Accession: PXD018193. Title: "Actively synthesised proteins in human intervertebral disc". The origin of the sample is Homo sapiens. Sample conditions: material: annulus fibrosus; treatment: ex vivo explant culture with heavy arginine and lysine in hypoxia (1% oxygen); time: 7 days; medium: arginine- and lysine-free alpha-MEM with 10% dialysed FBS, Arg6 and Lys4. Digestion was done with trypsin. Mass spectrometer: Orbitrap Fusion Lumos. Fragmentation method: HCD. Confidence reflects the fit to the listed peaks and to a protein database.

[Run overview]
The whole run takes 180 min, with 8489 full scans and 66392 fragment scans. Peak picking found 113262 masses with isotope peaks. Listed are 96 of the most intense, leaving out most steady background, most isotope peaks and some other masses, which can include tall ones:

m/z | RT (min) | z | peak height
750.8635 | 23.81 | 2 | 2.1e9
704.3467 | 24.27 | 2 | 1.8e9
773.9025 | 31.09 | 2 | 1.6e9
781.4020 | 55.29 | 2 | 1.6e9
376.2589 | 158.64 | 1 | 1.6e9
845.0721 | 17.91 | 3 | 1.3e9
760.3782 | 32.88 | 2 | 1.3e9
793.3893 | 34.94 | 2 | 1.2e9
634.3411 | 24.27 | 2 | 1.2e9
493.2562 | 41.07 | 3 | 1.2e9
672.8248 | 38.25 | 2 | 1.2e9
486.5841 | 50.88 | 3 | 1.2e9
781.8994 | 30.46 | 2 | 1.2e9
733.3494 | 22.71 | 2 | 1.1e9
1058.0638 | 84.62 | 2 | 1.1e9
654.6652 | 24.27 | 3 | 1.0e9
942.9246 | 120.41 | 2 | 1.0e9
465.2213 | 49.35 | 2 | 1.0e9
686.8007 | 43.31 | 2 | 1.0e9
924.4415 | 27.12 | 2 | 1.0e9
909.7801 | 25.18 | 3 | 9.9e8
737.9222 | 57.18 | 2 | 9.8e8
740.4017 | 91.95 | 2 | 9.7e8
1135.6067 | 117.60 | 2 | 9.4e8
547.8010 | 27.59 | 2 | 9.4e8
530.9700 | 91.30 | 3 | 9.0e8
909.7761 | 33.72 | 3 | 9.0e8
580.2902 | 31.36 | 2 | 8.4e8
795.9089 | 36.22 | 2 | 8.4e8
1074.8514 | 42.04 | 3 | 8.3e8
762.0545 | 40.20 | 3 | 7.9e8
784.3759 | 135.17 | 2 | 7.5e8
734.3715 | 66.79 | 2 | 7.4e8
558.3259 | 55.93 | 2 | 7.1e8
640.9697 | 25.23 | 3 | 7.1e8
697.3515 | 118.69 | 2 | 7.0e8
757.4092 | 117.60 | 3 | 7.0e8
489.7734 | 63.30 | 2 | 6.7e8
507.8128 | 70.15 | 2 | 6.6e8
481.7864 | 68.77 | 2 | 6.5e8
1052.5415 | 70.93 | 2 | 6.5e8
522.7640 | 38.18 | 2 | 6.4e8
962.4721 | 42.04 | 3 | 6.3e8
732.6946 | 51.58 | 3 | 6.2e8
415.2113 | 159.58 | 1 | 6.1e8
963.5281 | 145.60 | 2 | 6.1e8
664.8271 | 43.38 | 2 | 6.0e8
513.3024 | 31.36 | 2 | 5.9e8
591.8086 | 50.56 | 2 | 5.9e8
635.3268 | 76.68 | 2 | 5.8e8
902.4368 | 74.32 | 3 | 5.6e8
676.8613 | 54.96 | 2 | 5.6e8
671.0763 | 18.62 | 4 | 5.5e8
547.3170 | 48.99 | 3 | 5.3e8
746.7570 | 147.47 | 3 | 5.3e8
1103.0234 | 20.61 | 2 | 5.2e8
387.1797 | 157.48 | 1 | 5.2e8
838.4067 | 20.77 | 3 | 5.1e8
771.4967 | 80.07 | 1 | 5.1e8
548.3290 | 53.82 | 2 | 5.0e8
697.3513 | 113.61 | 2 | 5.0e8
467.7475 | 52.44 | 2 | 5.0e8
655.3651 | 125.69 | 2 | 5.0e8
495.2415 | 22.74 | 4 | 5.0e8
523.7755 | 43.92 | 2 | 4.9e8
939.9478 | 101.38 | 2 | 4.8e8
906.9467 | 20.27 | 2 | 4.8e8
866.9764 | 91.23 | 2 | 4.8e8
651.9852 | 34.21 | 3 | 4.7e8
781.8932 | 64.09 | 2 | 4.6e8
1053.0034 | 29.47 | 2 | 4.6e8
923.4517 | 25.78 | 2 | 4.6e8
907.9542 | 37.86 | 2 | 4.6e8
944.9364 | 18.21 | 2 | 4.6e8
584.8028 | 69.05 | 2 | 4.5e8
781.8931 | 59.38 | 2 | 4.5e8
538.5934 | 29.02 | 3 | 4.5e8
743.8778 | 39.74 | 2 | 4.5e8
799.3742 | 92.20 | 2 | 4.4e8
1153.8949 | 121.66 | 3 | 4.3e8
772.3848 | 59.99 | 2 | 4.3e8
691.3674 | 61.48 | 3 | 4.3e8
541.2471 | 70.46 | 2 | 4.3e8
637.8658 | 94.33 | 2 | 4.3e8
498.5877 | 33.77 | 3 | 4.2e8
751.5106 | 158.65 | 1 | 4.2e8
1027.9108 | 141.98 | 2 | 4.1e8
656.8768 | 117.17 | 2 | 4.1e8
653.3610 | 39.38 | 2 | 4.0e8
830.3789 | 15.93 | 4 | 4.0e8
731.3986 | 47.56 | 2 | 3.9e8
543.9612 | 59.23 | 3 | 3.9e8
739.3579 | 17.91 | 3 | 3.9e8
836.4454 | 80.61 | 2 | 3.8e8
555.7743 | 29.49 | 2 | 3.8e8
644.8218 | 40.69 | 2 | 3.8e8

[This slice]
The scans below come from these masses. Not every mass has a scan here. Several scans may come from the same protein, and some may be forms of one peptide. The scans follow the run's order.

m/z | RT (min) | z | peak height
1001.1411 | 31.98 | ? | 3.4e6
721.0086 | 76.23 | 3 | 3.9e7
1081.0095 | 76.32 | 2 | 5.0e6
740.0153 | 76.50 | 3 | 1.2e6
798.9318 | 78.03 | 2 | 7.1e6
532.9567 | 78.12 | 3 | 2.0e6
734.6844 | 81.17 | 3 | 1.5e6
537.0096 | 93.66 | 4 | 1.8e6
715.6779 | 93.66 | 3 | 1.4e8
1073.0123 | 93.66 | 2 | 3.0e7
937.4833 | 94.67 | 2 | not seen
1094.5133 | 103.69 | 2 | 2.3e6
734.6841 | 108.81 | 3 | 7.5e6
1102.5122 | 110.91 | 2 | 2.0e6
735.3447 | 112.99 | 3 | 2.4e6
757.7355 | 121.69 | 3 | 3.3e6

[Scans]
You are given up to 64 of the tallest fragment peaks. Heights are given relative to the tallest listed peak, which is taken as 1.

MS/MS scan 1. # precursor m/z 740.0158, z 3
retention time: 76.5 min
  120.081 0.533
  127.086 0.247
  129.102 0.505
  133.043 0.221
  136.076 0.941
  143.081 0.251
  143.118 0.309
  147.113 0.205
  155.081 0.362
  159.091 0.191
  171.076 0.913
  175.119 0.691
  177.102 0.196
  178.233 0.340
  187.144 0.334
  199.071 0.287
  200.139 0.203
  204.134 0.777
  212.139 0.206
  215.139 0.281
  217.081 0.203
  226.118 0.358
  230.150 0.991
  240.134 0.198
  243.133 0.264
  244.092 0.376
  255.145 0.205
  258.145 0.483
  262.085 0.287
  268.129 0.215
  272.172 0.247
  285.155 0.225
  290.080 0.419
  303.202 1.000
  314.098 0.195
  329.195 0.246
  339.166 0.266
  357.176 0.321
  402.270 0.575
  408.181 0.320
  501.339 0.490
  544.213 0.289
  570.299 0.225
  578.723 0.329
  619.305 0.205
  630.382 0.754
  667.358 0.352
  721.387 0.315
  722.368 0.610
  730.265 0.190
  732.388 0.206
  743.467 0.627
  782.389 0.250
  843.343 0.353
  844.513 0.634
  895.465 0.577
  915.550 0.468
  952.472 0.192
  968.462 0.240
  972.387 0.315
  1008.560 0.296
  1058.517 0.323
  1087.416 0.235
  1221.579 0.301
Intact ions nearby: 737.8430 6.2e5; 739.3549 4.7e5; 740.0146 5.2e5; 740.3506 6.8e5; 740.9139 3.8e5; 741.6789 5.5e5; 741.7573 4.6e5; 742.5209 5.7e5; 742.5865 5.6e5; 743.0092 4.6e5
Fragment matches: none made
Candidates, best first: unidentified

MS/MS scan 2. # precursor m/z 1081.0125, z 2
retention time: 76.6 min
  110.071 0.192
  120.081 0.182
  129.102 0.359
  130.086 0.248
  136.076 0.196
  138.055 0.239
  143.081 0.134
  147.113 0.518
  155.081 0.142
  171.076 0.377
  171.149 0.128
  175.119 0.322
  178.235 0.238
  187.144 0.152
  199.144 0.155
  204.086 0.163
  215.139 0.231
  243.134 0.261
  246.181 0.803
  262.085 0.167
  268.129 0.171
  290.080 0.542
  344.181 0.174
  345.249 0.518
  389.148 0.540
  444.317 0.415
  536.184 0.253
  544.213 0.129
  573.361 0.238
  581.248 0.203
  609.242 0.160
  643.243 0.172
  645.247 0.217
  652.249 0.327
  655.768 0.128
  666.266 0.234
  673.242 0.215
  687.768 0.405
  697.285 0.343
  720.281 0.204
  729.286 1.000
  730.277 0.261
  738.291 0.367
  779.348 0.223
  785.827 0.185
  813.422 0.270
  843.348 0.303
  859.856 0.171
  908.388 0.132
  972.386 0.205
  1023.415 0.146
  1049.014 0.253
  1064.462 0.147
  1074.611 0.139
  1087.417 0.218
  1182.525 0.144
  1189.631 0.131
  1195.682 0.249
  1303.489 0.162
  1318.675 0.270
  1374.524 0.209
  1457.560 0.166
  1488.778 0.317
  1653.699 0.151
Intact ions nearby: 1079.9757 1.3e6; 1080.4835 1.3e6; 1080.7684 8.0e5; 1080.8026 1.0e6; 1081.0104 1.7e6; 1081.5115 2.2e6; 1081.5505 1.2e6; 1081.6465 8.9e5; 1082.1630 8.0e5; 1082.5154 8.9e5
Fragment matches: 110.071 [imm H], 129.102 [y1-H2O], 130.086 [y1-NH3], 147.113 [y1], 171.149 [int(VV-CO)], 187.144 [int(TL-CO)], 199.144 [int(VV)], 215.139 [int(TL)], 243.134 [int(IE)], 246.181 [y2], 262.085 [a2], 290.080 [b2], 344.181 [int(TLE)], 345.249 [y3], 389.148 [b3], 444.317 [y4], 536.184 [b4], 544.213 [b9++], 573.361 [y5], 609.242 [b5-CH4SO], 643.243 [b11-H2O++], 645.247 [a5], 652.249 [b11++], 666.266 [b6-CH4SO], 673.242 [b5], 687.768 [b12++], 729.286 [b13-H2O++], 738.291 [b13++], 779.348 [b7-CH4SO], 785.827 [b14-H2O++], 813.422 [y15++], 843.348 [b7], 908.388 [b8-CH4SO], 972.386 [b8], 1023.415 [b9-CH4SO], 1049.014 [p-CH4SO++], 1074.611 [y10], 1087.417 [b9], 1189.631 [y11], 1303.489 [b11], 1318.675 [y12], 1374.524 [b12], 1457.560 [b13-H2O], 1488.778 [y14], 1653.699 [b15-CH4SO]
Candidates, best first: {"C(+57.02)EVM(+15.99)HGIEDSEATLEVVVK": "99%"}
Protein: Aggrecan core protein (ACAN, P16112)

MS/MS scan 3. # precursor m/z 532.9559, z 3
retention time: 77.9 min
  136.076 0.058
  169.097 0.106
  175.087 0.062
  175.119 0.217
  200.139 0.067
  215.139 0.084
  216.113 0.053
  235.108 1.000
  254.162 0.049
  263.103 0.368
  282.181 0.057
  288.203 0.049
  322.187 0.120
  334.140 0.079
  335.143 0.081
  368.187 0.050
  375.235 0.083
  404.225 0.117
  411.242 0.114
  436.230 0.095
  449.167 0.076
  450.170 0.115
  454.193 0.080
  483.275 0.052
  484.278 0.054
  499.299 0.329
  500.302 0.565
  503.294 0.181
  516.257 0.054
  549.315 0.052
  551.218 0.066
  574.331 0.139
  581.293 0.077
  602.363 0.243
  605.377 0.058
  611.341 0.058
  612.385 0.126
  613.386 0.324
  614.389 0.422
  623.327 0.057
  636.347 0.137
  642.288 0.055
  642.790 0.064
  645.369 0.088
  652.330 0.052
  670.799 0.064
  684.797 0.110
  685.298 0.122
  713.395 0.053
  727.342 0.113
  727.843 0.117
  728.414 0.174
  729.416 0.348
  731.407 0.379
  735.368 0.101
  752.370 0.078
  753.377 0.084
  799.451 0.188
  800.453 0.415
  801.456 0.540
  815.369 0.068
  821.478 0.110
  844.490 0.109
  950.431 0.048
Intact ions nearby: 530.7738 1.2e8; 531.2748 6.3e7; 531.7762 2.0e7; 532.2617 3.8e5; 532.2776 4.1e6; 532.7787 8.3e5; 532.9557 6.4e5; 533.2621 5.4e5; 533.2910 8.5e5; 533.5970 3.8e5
Fragment matches: 169.097 [b2], 175.119 [y1], 282.181 [b3], 288.203 [y2], 375.235 [y3], 503.294 [y4], 581.293 [b6], 602.363 [y5], 652.330 [b7], 713.395 [y6-H2O], 731.407 [y6], 735.368 [b8-H2O], 753.377 [b8], 844.490 [y7]
Candidates, best first: {"PAIPSDATLEVQSLR": "99%"}
Protein: Aggrecan core protein (ACAN, P16112)

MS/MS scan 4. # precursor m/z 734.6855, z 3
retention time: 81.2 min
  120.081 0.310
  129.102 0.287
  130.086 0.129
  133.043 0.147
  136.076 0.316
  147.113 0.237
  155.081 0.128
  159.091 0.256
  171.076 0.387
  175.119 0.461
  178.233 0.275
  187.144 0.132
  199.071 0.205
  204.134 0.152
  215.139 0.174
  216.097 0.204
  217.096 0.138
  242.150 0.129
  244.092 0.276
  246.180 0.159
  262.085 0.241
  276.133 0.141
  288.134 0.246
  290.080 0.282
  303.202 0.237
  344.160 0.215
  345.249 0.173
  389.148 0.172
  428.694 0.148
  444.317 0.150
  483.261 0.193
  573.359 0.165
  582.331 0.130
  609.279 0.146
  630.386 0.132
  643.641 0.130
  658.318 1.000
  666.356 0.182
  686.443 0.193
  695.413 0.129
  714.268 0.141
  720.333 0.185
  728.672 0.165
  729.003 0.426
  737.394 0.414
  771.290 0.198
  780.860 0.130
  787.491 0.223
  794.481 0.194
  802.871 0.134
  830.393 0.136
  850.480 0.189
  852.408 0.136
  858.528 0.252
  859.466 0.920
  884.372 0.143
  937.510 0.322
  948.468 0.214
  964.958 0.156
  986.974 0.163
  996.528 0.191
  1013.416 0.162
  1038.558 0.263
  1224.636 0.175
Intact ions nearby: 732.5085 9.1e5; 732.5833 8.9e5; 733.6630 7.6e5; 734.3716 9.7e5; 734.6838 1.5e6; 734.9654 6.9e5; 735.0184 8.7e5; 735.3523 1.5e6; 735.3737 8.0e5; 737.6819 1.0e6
Against scan 2, the neutral mass is about 41.02 Da heavier. The peaks in common include scan 2's b2, b3, y1, y2, y3, y4 and y5. Moved by the same mass: scan 2's b5 to 714.268, b7 to 884.372, b8 to 1013.416.
Fragment matches: 129.102 [y1-H2O], 130.086 [y1-NH3], 133.043 [a1], 147.113 [y1], 246.180 [y2], 262.085 [a2], 290.080 [b2], 345.249 [y3], 389.148 [b3], 444.317 [y4], 573.359 [y5], 686.443 [y6], 714.268 [b5], 729.003 [p-NH3+++], 771.290 [b6], 787.491 [y7], 858.528 [y8], 884.372 [b7], 948.468 [y17-NH3++], 1013.416 [b8]
Candidates, best first: {"C(+57.02)EVMH(+57.02)GIEDSEATLEVVVK": "65%", "C(+57.02)EVM(+57.02)HGIEDSEATLEVVVK": "10%"}
Protein: Aggrecan core protein (ACAN, P16112), if the peptide is right

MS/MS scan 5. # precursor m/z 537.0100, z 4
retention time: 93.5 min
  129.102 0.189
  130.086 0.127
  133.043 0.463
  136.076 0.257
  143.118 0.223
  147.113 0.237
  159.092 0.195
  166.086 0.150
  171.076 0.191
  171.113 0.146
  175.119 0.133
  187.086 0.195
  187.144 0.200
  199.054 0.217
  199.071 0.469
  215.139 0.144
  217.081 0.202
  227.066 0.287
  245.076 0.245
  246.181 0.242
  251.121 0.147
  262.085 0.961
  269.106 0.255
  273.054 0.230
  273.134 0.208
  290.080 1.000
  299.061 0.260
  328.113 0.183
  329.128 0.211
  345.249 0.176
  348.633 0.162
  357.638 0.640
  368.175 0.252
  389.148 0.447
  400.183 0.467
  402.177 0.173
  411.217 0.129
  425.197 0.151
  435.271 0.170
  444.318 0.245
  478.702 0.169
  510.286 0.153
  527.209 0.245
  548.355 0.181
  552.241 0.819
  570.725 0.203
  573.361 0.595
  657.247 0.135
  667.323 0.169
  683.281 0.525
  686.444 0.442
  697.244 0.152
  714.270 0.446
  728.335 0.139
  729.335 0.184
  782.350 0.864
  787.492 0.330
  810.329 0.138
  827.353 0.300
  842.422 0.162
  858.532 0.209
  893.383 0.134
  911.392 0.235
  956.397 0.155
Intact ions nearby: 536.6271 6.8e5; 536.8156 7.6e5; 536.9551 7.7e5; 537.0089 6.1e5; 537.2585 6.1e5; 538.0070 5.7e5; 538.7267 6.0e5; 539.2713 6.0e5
Compared with scan 2, the neutral mass is about 16.00 Da lighter. Recurring here: scan 2's b2, b3, y1, y2, y3, y4 and y5. Shifted by that mass: that scan's b5 to 657.247, b7 to 827.353, b8 to 956.397.
Fragment matches: 129.102 [y1-H2O], 130.086 [y1-NH3], 133.043 [a1], 143.118 [int(GI-CO)], 147.113 [y1], 171.113 [int(GI)], 187.144 [int(TL-CO)], 199.071 [int(SE-H2O)], 215.139 [int(TL)], 217.081 [int(SE)], 227.066 [int(ED-H2O)], 245.076 [int(ED)], 246.181 [y2], 262.085 [a2], 269.106 [int(MH)], 290.080 [b2], 329.128 [b5++], 345.249 [y3], 348.633 [b6-H2O++], 357.638 [b6++], 368.175 [int(VMH)], 389.148 [b3], 425.197 [int(VMHG)], 444.318 [y4], 478.702 [b8++], 527.209 [b9-H2O++], 570.725 [b10-H2O++], 573.361 [y5], 657.247 [b5], 686.444 [y6], 714.270 [b6], 787.492 [y7], 827.353 [b7], 858.532 [y8], 956.397 [b8]
Candidates, best first: {"C(+57.02)EVMHGIEDSEATLEVVVK": "99%"}
Protein: Aggrecan core protein (ACAN, P16112)

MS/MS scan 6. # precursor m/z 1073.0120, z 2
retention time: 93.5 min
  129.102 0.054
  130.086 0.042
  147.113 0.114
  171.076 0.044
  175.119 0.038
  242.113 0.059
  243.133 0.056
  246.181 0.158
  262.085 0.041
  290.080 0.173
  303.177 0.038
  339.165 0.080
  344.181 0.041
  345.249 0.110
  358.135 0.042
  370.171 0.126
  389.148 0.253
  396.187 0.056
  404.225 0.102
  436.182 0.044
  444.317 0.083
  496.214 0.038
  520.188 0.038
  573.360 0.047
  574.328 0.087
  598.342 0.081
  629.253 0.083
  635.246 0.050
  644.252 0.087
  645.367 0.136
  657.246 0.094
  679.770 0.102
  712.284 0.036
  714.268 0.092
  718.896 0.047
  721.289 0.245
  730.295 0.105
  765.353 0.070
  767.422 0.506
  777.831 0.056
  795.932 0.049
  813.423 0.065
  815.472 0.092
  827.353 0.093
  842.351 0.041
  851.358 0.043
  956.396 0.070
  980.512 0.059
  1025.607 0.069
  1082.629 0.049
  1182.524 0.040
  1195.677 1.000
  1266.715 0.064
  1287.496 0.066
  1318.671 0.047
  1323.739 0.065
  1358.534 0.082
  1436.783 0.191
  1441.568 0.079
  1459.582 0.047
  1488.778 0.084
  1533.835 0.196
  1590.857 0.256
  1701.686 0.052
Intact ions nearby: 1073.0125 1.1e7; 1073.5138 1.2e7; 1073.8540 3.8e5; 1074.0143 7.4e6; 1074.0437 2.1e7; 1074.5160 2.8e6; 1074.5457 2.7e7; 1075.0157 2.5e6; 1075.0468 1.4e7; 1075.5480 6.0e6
The same neutral mass as scan 5, in a different charge state and at about the same time. The peaks in common include scan 5's b6, b7, b8, y1, y2, y3, y4 and y5.
Fragment matches: 129.102 [y1-H2O], 130.086 [y1-NH3], 147.113 [y1], 246.181 [y2], 262.085 [a2], 290.080 [b2], 344.181 [int(TLE)], 345.249 [y3], 389.148 [b3], 444.317 [y4], 520.188 [b4], 573.360 [y5], 629.253 [a5], 635.246 [b11-H2O++], 644.252 [b11++], 657.246 [b5], 679.770 [b12++], 714.268 [b6], 721.289 [b13-H2O++], 730.295 [b13++], 777.831 [b14-H2O++], 813.423 [y15++], 827.353 [b7], 842.351 [b15-H2O++], 851.358 [b15++], 956.396 [b8], 1287.496 [b11], 1318.671 [y12], 1358.534 [b12], 1441.568 [b13-H2O], 1459.582 [b13], 1488.778 [y14]
Candidates, best first: {"C(+57.02)EVMHGIEDSEATLEVVVK": "99%"}
Protein: Aggrecan core protein (ACAN, P16112)

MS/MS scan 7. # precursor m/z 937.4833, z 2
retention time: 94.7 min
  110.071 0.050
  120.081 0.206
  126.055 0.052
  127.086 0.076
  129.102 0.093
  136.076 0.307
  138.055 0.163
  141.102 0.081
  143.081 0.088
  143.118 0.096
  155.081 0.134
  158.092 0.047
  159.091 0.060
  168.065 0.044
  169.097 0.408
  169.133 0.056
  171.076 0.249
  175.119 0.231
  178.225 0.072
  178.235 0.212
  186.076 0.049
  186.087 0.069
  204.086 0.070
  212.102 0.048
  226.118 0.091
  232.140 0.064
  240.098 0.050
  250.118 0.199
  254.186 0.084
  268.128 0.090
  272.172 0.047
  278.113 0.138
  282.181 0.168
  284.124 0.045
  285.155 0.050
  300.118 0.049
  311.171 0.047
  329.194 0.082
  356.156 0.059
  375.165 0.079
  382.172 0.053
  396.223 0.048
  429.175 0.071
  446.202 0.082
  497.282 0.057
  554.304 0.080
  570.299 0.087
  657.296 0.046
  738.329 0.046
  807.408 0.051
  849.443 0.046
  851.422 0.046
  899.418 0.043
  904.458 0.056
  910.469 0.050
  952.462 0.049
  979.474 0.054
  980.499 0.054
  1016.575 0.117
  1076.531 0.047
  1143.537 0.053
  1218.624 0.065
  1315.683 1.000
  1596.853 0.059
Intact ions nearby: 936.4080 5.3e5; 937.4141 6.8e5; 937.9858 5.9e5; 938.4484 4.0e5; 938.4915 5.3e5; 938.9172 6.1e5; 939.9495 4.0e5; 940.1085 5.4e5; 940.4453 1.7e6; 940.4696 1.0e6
Fragment matches: 136.076 [imm Y], 158.092 [y1-NH3], 175.119 [y1], 250.118 [a2], 278.113 [b2], 282.181 [int(PAI)], 300.118 [int(PSD)], 375.165 [b3], 429.175 [b4-NH3], 446.202 [b4], 1016.575 [y9], 1218.624 [y11], 1315.683 [y12], 1596.853 [y15]
Candidates, best first: {"NYPAIPSDATLEVQSLR": "90%"}
Protein: Aggrecan core protein (ACAN, P16112)

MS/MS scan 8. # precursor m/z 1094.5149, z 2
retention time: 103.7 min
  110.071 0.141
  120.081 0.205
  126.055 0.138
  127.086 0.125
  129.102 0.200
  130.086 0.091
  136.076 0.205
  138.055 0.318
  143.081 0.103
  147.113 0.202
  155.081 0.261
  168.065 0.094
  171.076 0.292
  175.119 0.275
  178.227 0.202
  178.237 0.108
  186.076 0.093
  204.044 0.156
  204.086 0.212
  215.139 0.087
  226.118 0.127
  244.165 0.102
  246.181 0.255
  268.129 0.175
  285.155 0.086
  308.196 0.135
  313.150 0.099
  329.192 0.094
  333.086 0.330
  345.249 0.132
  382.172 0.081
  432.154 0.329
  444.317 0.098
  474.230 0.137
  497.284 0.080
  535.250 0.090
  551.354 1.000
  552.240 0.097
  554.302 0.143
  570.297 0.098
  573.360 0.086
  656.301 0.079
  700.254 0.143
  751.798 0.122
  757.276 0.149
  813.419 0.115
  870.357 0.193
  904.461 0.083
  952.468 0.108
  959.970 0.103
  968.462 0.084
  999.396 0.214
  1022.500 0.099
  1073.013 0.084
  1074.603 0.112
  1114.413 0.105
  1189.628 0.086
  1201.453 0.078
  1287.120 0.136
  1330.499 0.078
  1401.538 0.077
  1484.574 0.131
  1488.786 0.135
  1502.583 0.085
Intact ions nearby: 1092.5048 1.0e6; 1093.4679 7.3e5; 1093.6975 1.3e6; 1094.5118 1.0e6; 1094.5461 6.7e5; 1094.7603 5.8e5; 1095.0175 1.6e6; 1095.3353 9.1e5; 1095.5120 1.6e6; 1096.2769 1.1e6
Against scan 5, the neutral mass is about 43.00 Da heavier. Shared peaks include scan 5's y1, y2, y3, y4 and y5. Shifted by that mass: that scan's b2 to 333.086, b3 to 432.154, b5 to 700.254, b6 to 757.276, b7 to 870.357.
Fragment matches: 110.071 [imm H], 129.102 [y1-H2O], 130.086 [y1-NH3], 147.113 [y1], 204.044 [b1], 246.181 [y2], 333.086 [b2], 345.249 [y3], 432.154 [b3], 444.317 [y4], 573.360 [y5], 700.254 [b5], 751.798 [b13++], 757.276 [b6], 813.419 [y15++], 870.357 [b7], 999.396 [b8], 1074.603 [y10], 1189.628 [y11], 1201.453 [b10], 1330.499 [b11], 1401.538 [b12], 1484.574 [b13-H2O], 1488.786 [y14], 1502.583 [b13]
Candidates, best first: {"(+43.01)-C(+57.02)EVMHGIEDSEATLEVVVK": "90%"}
Protein: Aggrecan core protein (ACAN, P16112)

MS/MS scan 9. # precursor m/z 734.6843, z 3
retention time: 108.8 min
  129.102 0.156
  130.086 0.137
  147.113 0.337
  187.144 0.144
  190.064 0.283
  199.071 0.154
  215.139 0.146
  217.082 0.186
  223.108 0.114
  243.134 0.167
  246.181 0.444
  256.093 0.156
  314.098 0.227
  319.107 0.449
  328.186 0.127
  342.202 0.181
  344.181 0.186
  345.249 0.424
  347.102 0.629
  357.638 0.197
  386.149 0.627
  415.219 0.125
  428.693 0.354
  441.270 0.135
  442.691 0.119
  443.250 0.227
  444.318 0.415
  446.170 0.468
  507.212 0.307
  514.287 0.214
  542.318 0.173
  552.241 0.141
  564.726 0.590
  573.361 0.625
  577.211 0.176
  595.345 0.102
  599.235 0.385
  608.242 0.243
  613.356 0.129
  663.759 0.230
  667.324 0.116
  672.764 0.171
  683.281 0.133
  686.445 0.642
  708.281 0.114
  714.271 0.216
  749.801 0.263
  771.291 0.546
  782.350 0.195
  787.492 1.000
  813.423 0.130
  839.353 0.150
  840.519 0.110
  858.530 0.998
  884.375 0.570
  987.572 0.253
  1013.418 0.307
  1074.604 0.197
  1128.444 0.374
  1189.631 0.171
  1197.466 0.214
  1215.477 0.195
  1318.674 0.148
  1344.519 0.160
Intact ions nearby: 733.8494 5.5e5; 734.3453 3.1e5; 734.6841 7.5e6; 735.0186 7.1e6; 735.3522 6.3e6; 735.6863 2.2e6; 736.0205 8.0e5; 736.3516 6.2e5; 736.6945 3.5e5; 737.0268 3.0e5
Fragment matches: 129.102 [y1-H2O], 130.086 [y1-NH3], 147.113 [y1], 187.144 [int(TL-CO)], 190.064 [a1], 199.071 [int(SE-H2O)], 215.139 [int(TL)], 217.082 [int(SE)], 243.134 [int(IE)], 246.181 [y2], 319.107 [a2], 328.186 [int(EVV)], 342.202 [int(LEV)], 344.181 [int(TLE)], 345.249 [y3], 347.102 [b2], 357.638 [b5++], 386.149 [b6++], 415.219 [int(EATL)], 441.270 [int(LEVV)], 442.691 [b7++], 443.250 [int(TLEV)], 444.318 [y4], 446.170 [b3], 507.212 [b8++], 564.726 [b9++], 573.361 [y5], 577.211 [b4], 599.235 [b10-H2O++], 608.242 [b10++], 663.759 [b11-H2O++], 672.764 [b11++], 686.445 [y6], 708.281 [b12++], 714.271 [b5], 749.801 [b13-H2O++], 771.291 [b6], 787.492 [y7], 813.423 [y15++], 840.519 [y8-H2O], 858.530 [y8], 884.375 [b7], 987.572 [y9], 1013.418 [b8], 1074.604 [y10], 1128.444 [b9], 1189.631 [y11], 1197.466 [b10-H2O], 1215.477 [b10], 1318.674 [y12], 1344.519 [b11]
Candidates, best first: {"(+57.02)-C(+57.02)EVMHGIEDSEATLEVVVK": "40%", "C(+57.02)E(+57.02)VMHGIEDSEATLEVVVK": "35%"}
Protein: Aggrecan core protein (ACAN, P16112), if the peptide is right

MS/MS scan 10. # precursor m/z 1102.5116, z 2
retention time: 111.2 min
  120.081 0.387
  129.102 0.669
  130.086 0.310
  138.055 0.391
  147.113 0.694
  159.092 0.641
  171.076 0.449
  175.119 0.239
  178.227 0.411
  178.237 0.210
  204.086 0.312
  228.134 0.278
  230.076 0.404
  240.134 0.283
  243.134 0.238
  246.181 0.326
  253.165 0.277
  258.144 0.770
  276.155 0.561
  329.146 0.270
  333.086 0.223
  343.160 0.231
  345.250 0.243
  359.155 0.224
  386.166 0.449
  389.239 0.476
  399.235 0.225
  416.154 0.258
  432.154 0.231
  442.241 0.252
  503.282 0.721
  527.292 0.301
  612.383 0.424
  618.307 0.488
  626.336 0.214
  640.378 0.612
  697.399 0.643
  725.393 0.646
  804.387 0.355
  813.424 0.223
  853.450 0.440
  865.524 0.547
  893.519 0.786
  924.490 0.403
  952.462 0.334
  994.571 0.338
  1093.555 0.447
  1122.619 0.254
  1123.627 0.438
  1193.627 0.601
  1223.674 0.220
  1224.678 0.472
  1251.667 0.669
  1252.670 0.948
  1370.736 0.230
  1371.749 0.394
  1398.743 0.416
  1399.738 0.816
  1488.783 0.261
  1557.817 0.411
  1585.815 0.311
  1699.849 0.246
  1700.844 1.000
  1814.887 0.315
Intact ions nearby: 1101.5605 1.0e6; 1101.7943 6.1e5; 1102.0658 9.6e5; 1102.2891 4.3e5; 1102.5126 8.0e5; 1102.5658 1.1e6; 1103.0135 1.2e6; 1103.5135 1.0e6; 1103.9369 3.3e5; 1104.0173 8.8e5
Fragment matches: 129.102 [y1-H2O], 130.086 [y1-NH3], 147.113 [y1], 246.181 [y2], 333.086 [b2], 345.250 [y3], 432.154 [b3], 813.424 [y15++], 1488.783 [y14]
Candidates, best first: {"(+43.01)-C(+57.02)EVM(+15.99)HGIEDSEATLEVVVK": "35%"}
Protein: Aggrecan core protein (ACAN, P16112), if the peptide is right

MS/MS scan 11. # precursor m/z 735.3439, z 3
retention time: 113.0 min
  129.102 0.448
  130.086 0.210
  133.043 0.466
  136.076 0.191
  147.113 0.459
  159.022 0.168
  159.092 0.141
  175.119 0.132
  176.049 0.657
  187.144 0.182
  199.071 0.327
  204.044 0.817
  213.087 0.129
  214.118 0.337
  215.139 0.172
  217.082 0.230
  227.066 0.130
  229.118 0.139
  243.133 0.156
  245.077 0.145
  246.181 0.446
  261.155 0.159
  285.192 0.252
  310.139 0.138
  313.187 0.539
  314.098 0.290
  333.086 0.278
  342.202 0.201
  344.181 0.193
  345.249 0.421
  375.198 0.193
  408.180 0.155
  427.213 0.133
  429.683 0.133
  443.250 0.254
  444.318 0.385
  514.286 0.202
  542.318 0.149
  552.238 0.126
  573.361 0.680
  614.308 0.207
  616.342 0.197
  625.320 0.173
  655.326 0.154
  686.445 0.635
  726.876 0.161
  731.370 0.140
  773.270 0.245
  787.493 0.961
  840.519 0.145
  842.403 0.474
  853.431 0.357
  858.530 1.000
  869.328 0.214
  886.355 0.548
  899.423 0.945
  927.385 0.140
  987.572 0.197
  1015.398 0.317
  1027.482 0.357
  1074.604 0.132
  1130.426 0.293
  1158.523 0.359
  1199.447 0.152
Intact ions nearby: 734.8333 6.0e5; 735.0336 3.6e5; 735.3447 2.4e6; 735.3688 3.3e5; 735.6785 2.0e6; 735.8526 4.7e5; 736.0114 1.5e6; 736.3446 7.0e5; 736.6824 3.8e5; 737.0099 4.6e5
Relative to scan 8, this peptide measures about 15.99 Da heavier. Shared peaks include that scan's b1, b2, y1, y2, y3, y4, y5 and y10. Moved by the same mass: that scan's b6 to 773.270, b7 to 886.355, b8 to 1015.398.
Fragment matches: 129.102 [y1-H2O], 130.086 [y1-NH3], 133.043 [imm C(cam)], 147.113 [y1], 176.049 [a1], 187.144 [int(TL-CO)], 199.071 [int(SE-H2O)], 204.044 [b1], 215.139 [int(TL)], 217.082 [int(SE)], 227.066 [int(ED-H2O)], 229.118 [int(EV)], 243.133 [int(IE)], 245.077 [int(ED)], 246.181 [y2], 333.086 [b2], 342.202 [int(LEV)], 344.181 [int(TLE)], 345.249 [y3], 443.250 [int(TLEV)], 444.318 [y4], 573.361 [y5], 686.445 [y6], 773.270 [b6], 787.493 [y7], 840.519 [y8-H2O], 858.530 [y8], 886.355 [b7], 987.572 [y9], 1015.398 [b8], 1074.604 [y10], 1130.426 [b9], 1199.447 [b10-H2O]
Candidates, best first: {"(+43.01)-C(+57.02)EVM(+15.99)HGIEDSEATLEVVVK": "85%"}
Protein: Aggrecan core protein (ACAN, P16112)

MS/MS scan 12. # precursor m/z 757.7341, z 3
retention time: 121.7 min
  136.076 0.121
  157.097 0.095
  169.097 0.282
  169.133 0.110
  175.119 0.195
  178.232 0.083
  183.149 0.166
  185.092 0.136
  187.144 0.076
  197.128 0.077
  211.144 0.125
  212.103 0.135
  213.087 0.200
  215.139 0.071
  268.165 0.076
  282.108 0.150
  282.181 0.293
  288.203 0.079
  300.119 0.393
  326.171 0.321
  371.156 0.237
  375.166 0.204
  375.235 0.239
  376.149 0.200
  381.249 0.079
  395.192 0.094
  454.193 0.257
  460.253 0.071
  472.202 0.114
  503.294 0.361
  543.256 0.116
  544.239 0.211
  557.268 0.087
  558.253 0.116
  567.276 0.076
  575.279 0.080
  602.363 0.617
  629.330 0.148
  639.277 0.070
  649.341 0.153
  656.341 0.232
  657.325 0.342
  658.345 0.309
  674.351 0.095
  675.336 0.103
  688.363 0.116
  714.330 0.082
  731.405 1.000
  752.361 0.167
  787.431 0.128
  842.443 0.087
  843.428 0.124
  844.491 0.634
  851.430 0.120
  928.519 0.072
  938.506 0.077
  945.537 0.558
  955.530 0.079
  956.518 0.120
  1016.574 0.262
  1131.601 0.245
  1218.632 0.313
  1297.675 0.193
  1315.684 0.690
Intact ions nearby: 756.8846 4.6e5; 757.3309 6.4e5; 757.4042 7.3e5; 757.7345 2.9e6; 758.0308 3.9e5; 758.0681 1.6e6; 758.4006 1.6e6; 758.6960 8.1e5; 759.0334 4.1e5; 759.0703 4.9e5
Fragment matches: 136.076 [imm Y], 157.097 [int(PS-CO)], 169.097 [b2-H2O], 175.119 [y1], 183.149 [int(LP-CO)], 185.092 [int(PS)], 187.144 [int(TL-CO)], 197.128 [int(TL-H2O)], 211.144 [int(LP)], 213.087 [int(PN(+0.98))], 215.139 [int(TL)], 282.108 [int(PSD-H2O)], 282.181 [b3-H2O], 288.203 [y2], 300.119 [int(PSD)], 326.171 [int(LPN(+0.98))], 371.156 [int(PSDA)], 375.235 [y3], 376.149 [int(PN(+0.98)Y)], 472.202 [int(PSDAT)], 503.294 [y4], 544.239 [int(PN(+0.98)YPA)], 602.363 [y5], 649.341 [y12-H2O++], 657.325 [b6-H2O], 658.345 [y12++], 675.336 [b6], 731.405 [y6], 843.428 [b8], 844.491 [y7], 928.519 [y8-NH3], 938.506 [b9-H2O], 945.537 [y8], 956.518 [b9], 1016.574 [y9], 1131.601 [y10], 1218.632 [y11], 1297.675 [y12-H2O], 1315.684 [y12]
Candidates, best first: {"VSLPN(+0.98)YPAIPSDATLEVQSLR": "45%", "VSLPNYPAIPSDATLEVQSLR selected as M+1": "35%"}
Protein: Aggrecan core protein (ACAN, P16112), if the peptide is right

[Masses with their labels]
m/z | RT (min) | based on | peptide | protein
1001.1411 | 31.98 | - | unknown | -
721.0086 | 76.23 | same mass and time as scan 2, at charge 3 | C(+57.02)EVM(+15.99)HGIEDSEATLEVVVK | ACAN
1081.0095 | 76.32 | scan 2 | C(+57.02)EVM(+15.99)HGIEDSEATLEVVVK | ACAN
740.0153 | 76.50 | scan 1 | unknown | -
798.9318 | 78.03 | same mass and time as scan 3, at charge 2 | PAIPSDATLEVQSLR | ACAN
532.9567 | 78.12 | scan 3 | PAIPSDATLEVQSLR | ACAN
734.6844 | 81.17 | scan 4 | C(+57.02)EVMH(+57.02)GIEDSEATLEVVVK (uncertain) | ACAN, if the peptide is right
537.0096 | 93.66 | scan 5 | C(+57.02)EVMHGIEDSEATLEVVVK | ACAN
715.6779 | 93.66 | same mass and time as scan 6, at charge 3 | C(+57.02)EVMHGIEDSEATLEVVVK | ACAN
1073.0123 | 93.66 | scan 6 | C(+57.02)EVMHGIEDSEATLEVVVK | ACAN
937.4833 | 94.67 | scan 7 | NYPAIPSDATLEVQSLR | ACAN
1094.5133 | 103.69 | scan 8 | (+43.01)-C(+57.02)EVMHGIEDSEATLEVVVK | ACAN
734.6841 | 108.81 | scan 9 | (+57.02)-C(+57.02)EVMHGIEDSEATLEVVVK (only a guess) | ACAN, if the peptide is right
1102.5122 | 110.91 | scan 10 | (+43.01)-C(+57.02)EVM(+15.99)HGIEDSEATLEVVVK (only a guess) | ACAN, if the peptide is right
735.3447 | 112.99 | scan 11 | (+43.01)-C(+57.02)EVM(+15.99)HGIEDSEATLEVVVK | ACAN
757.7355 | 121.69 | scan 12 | VSLPN(+0.98)YPAIPSDATLEVQSLR (only a guess) | ACAN, if the peptide is right

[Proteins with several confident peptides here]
- Scans 2, 3, 5, 6, 7, 8 and 11: 3 peptides of Aggrecan core protein (ACAN, P16112). These scans cover residues 108-124 and 133-151 of its 2530 residues. Scans 4, 9, 10 and 12 may belong here too.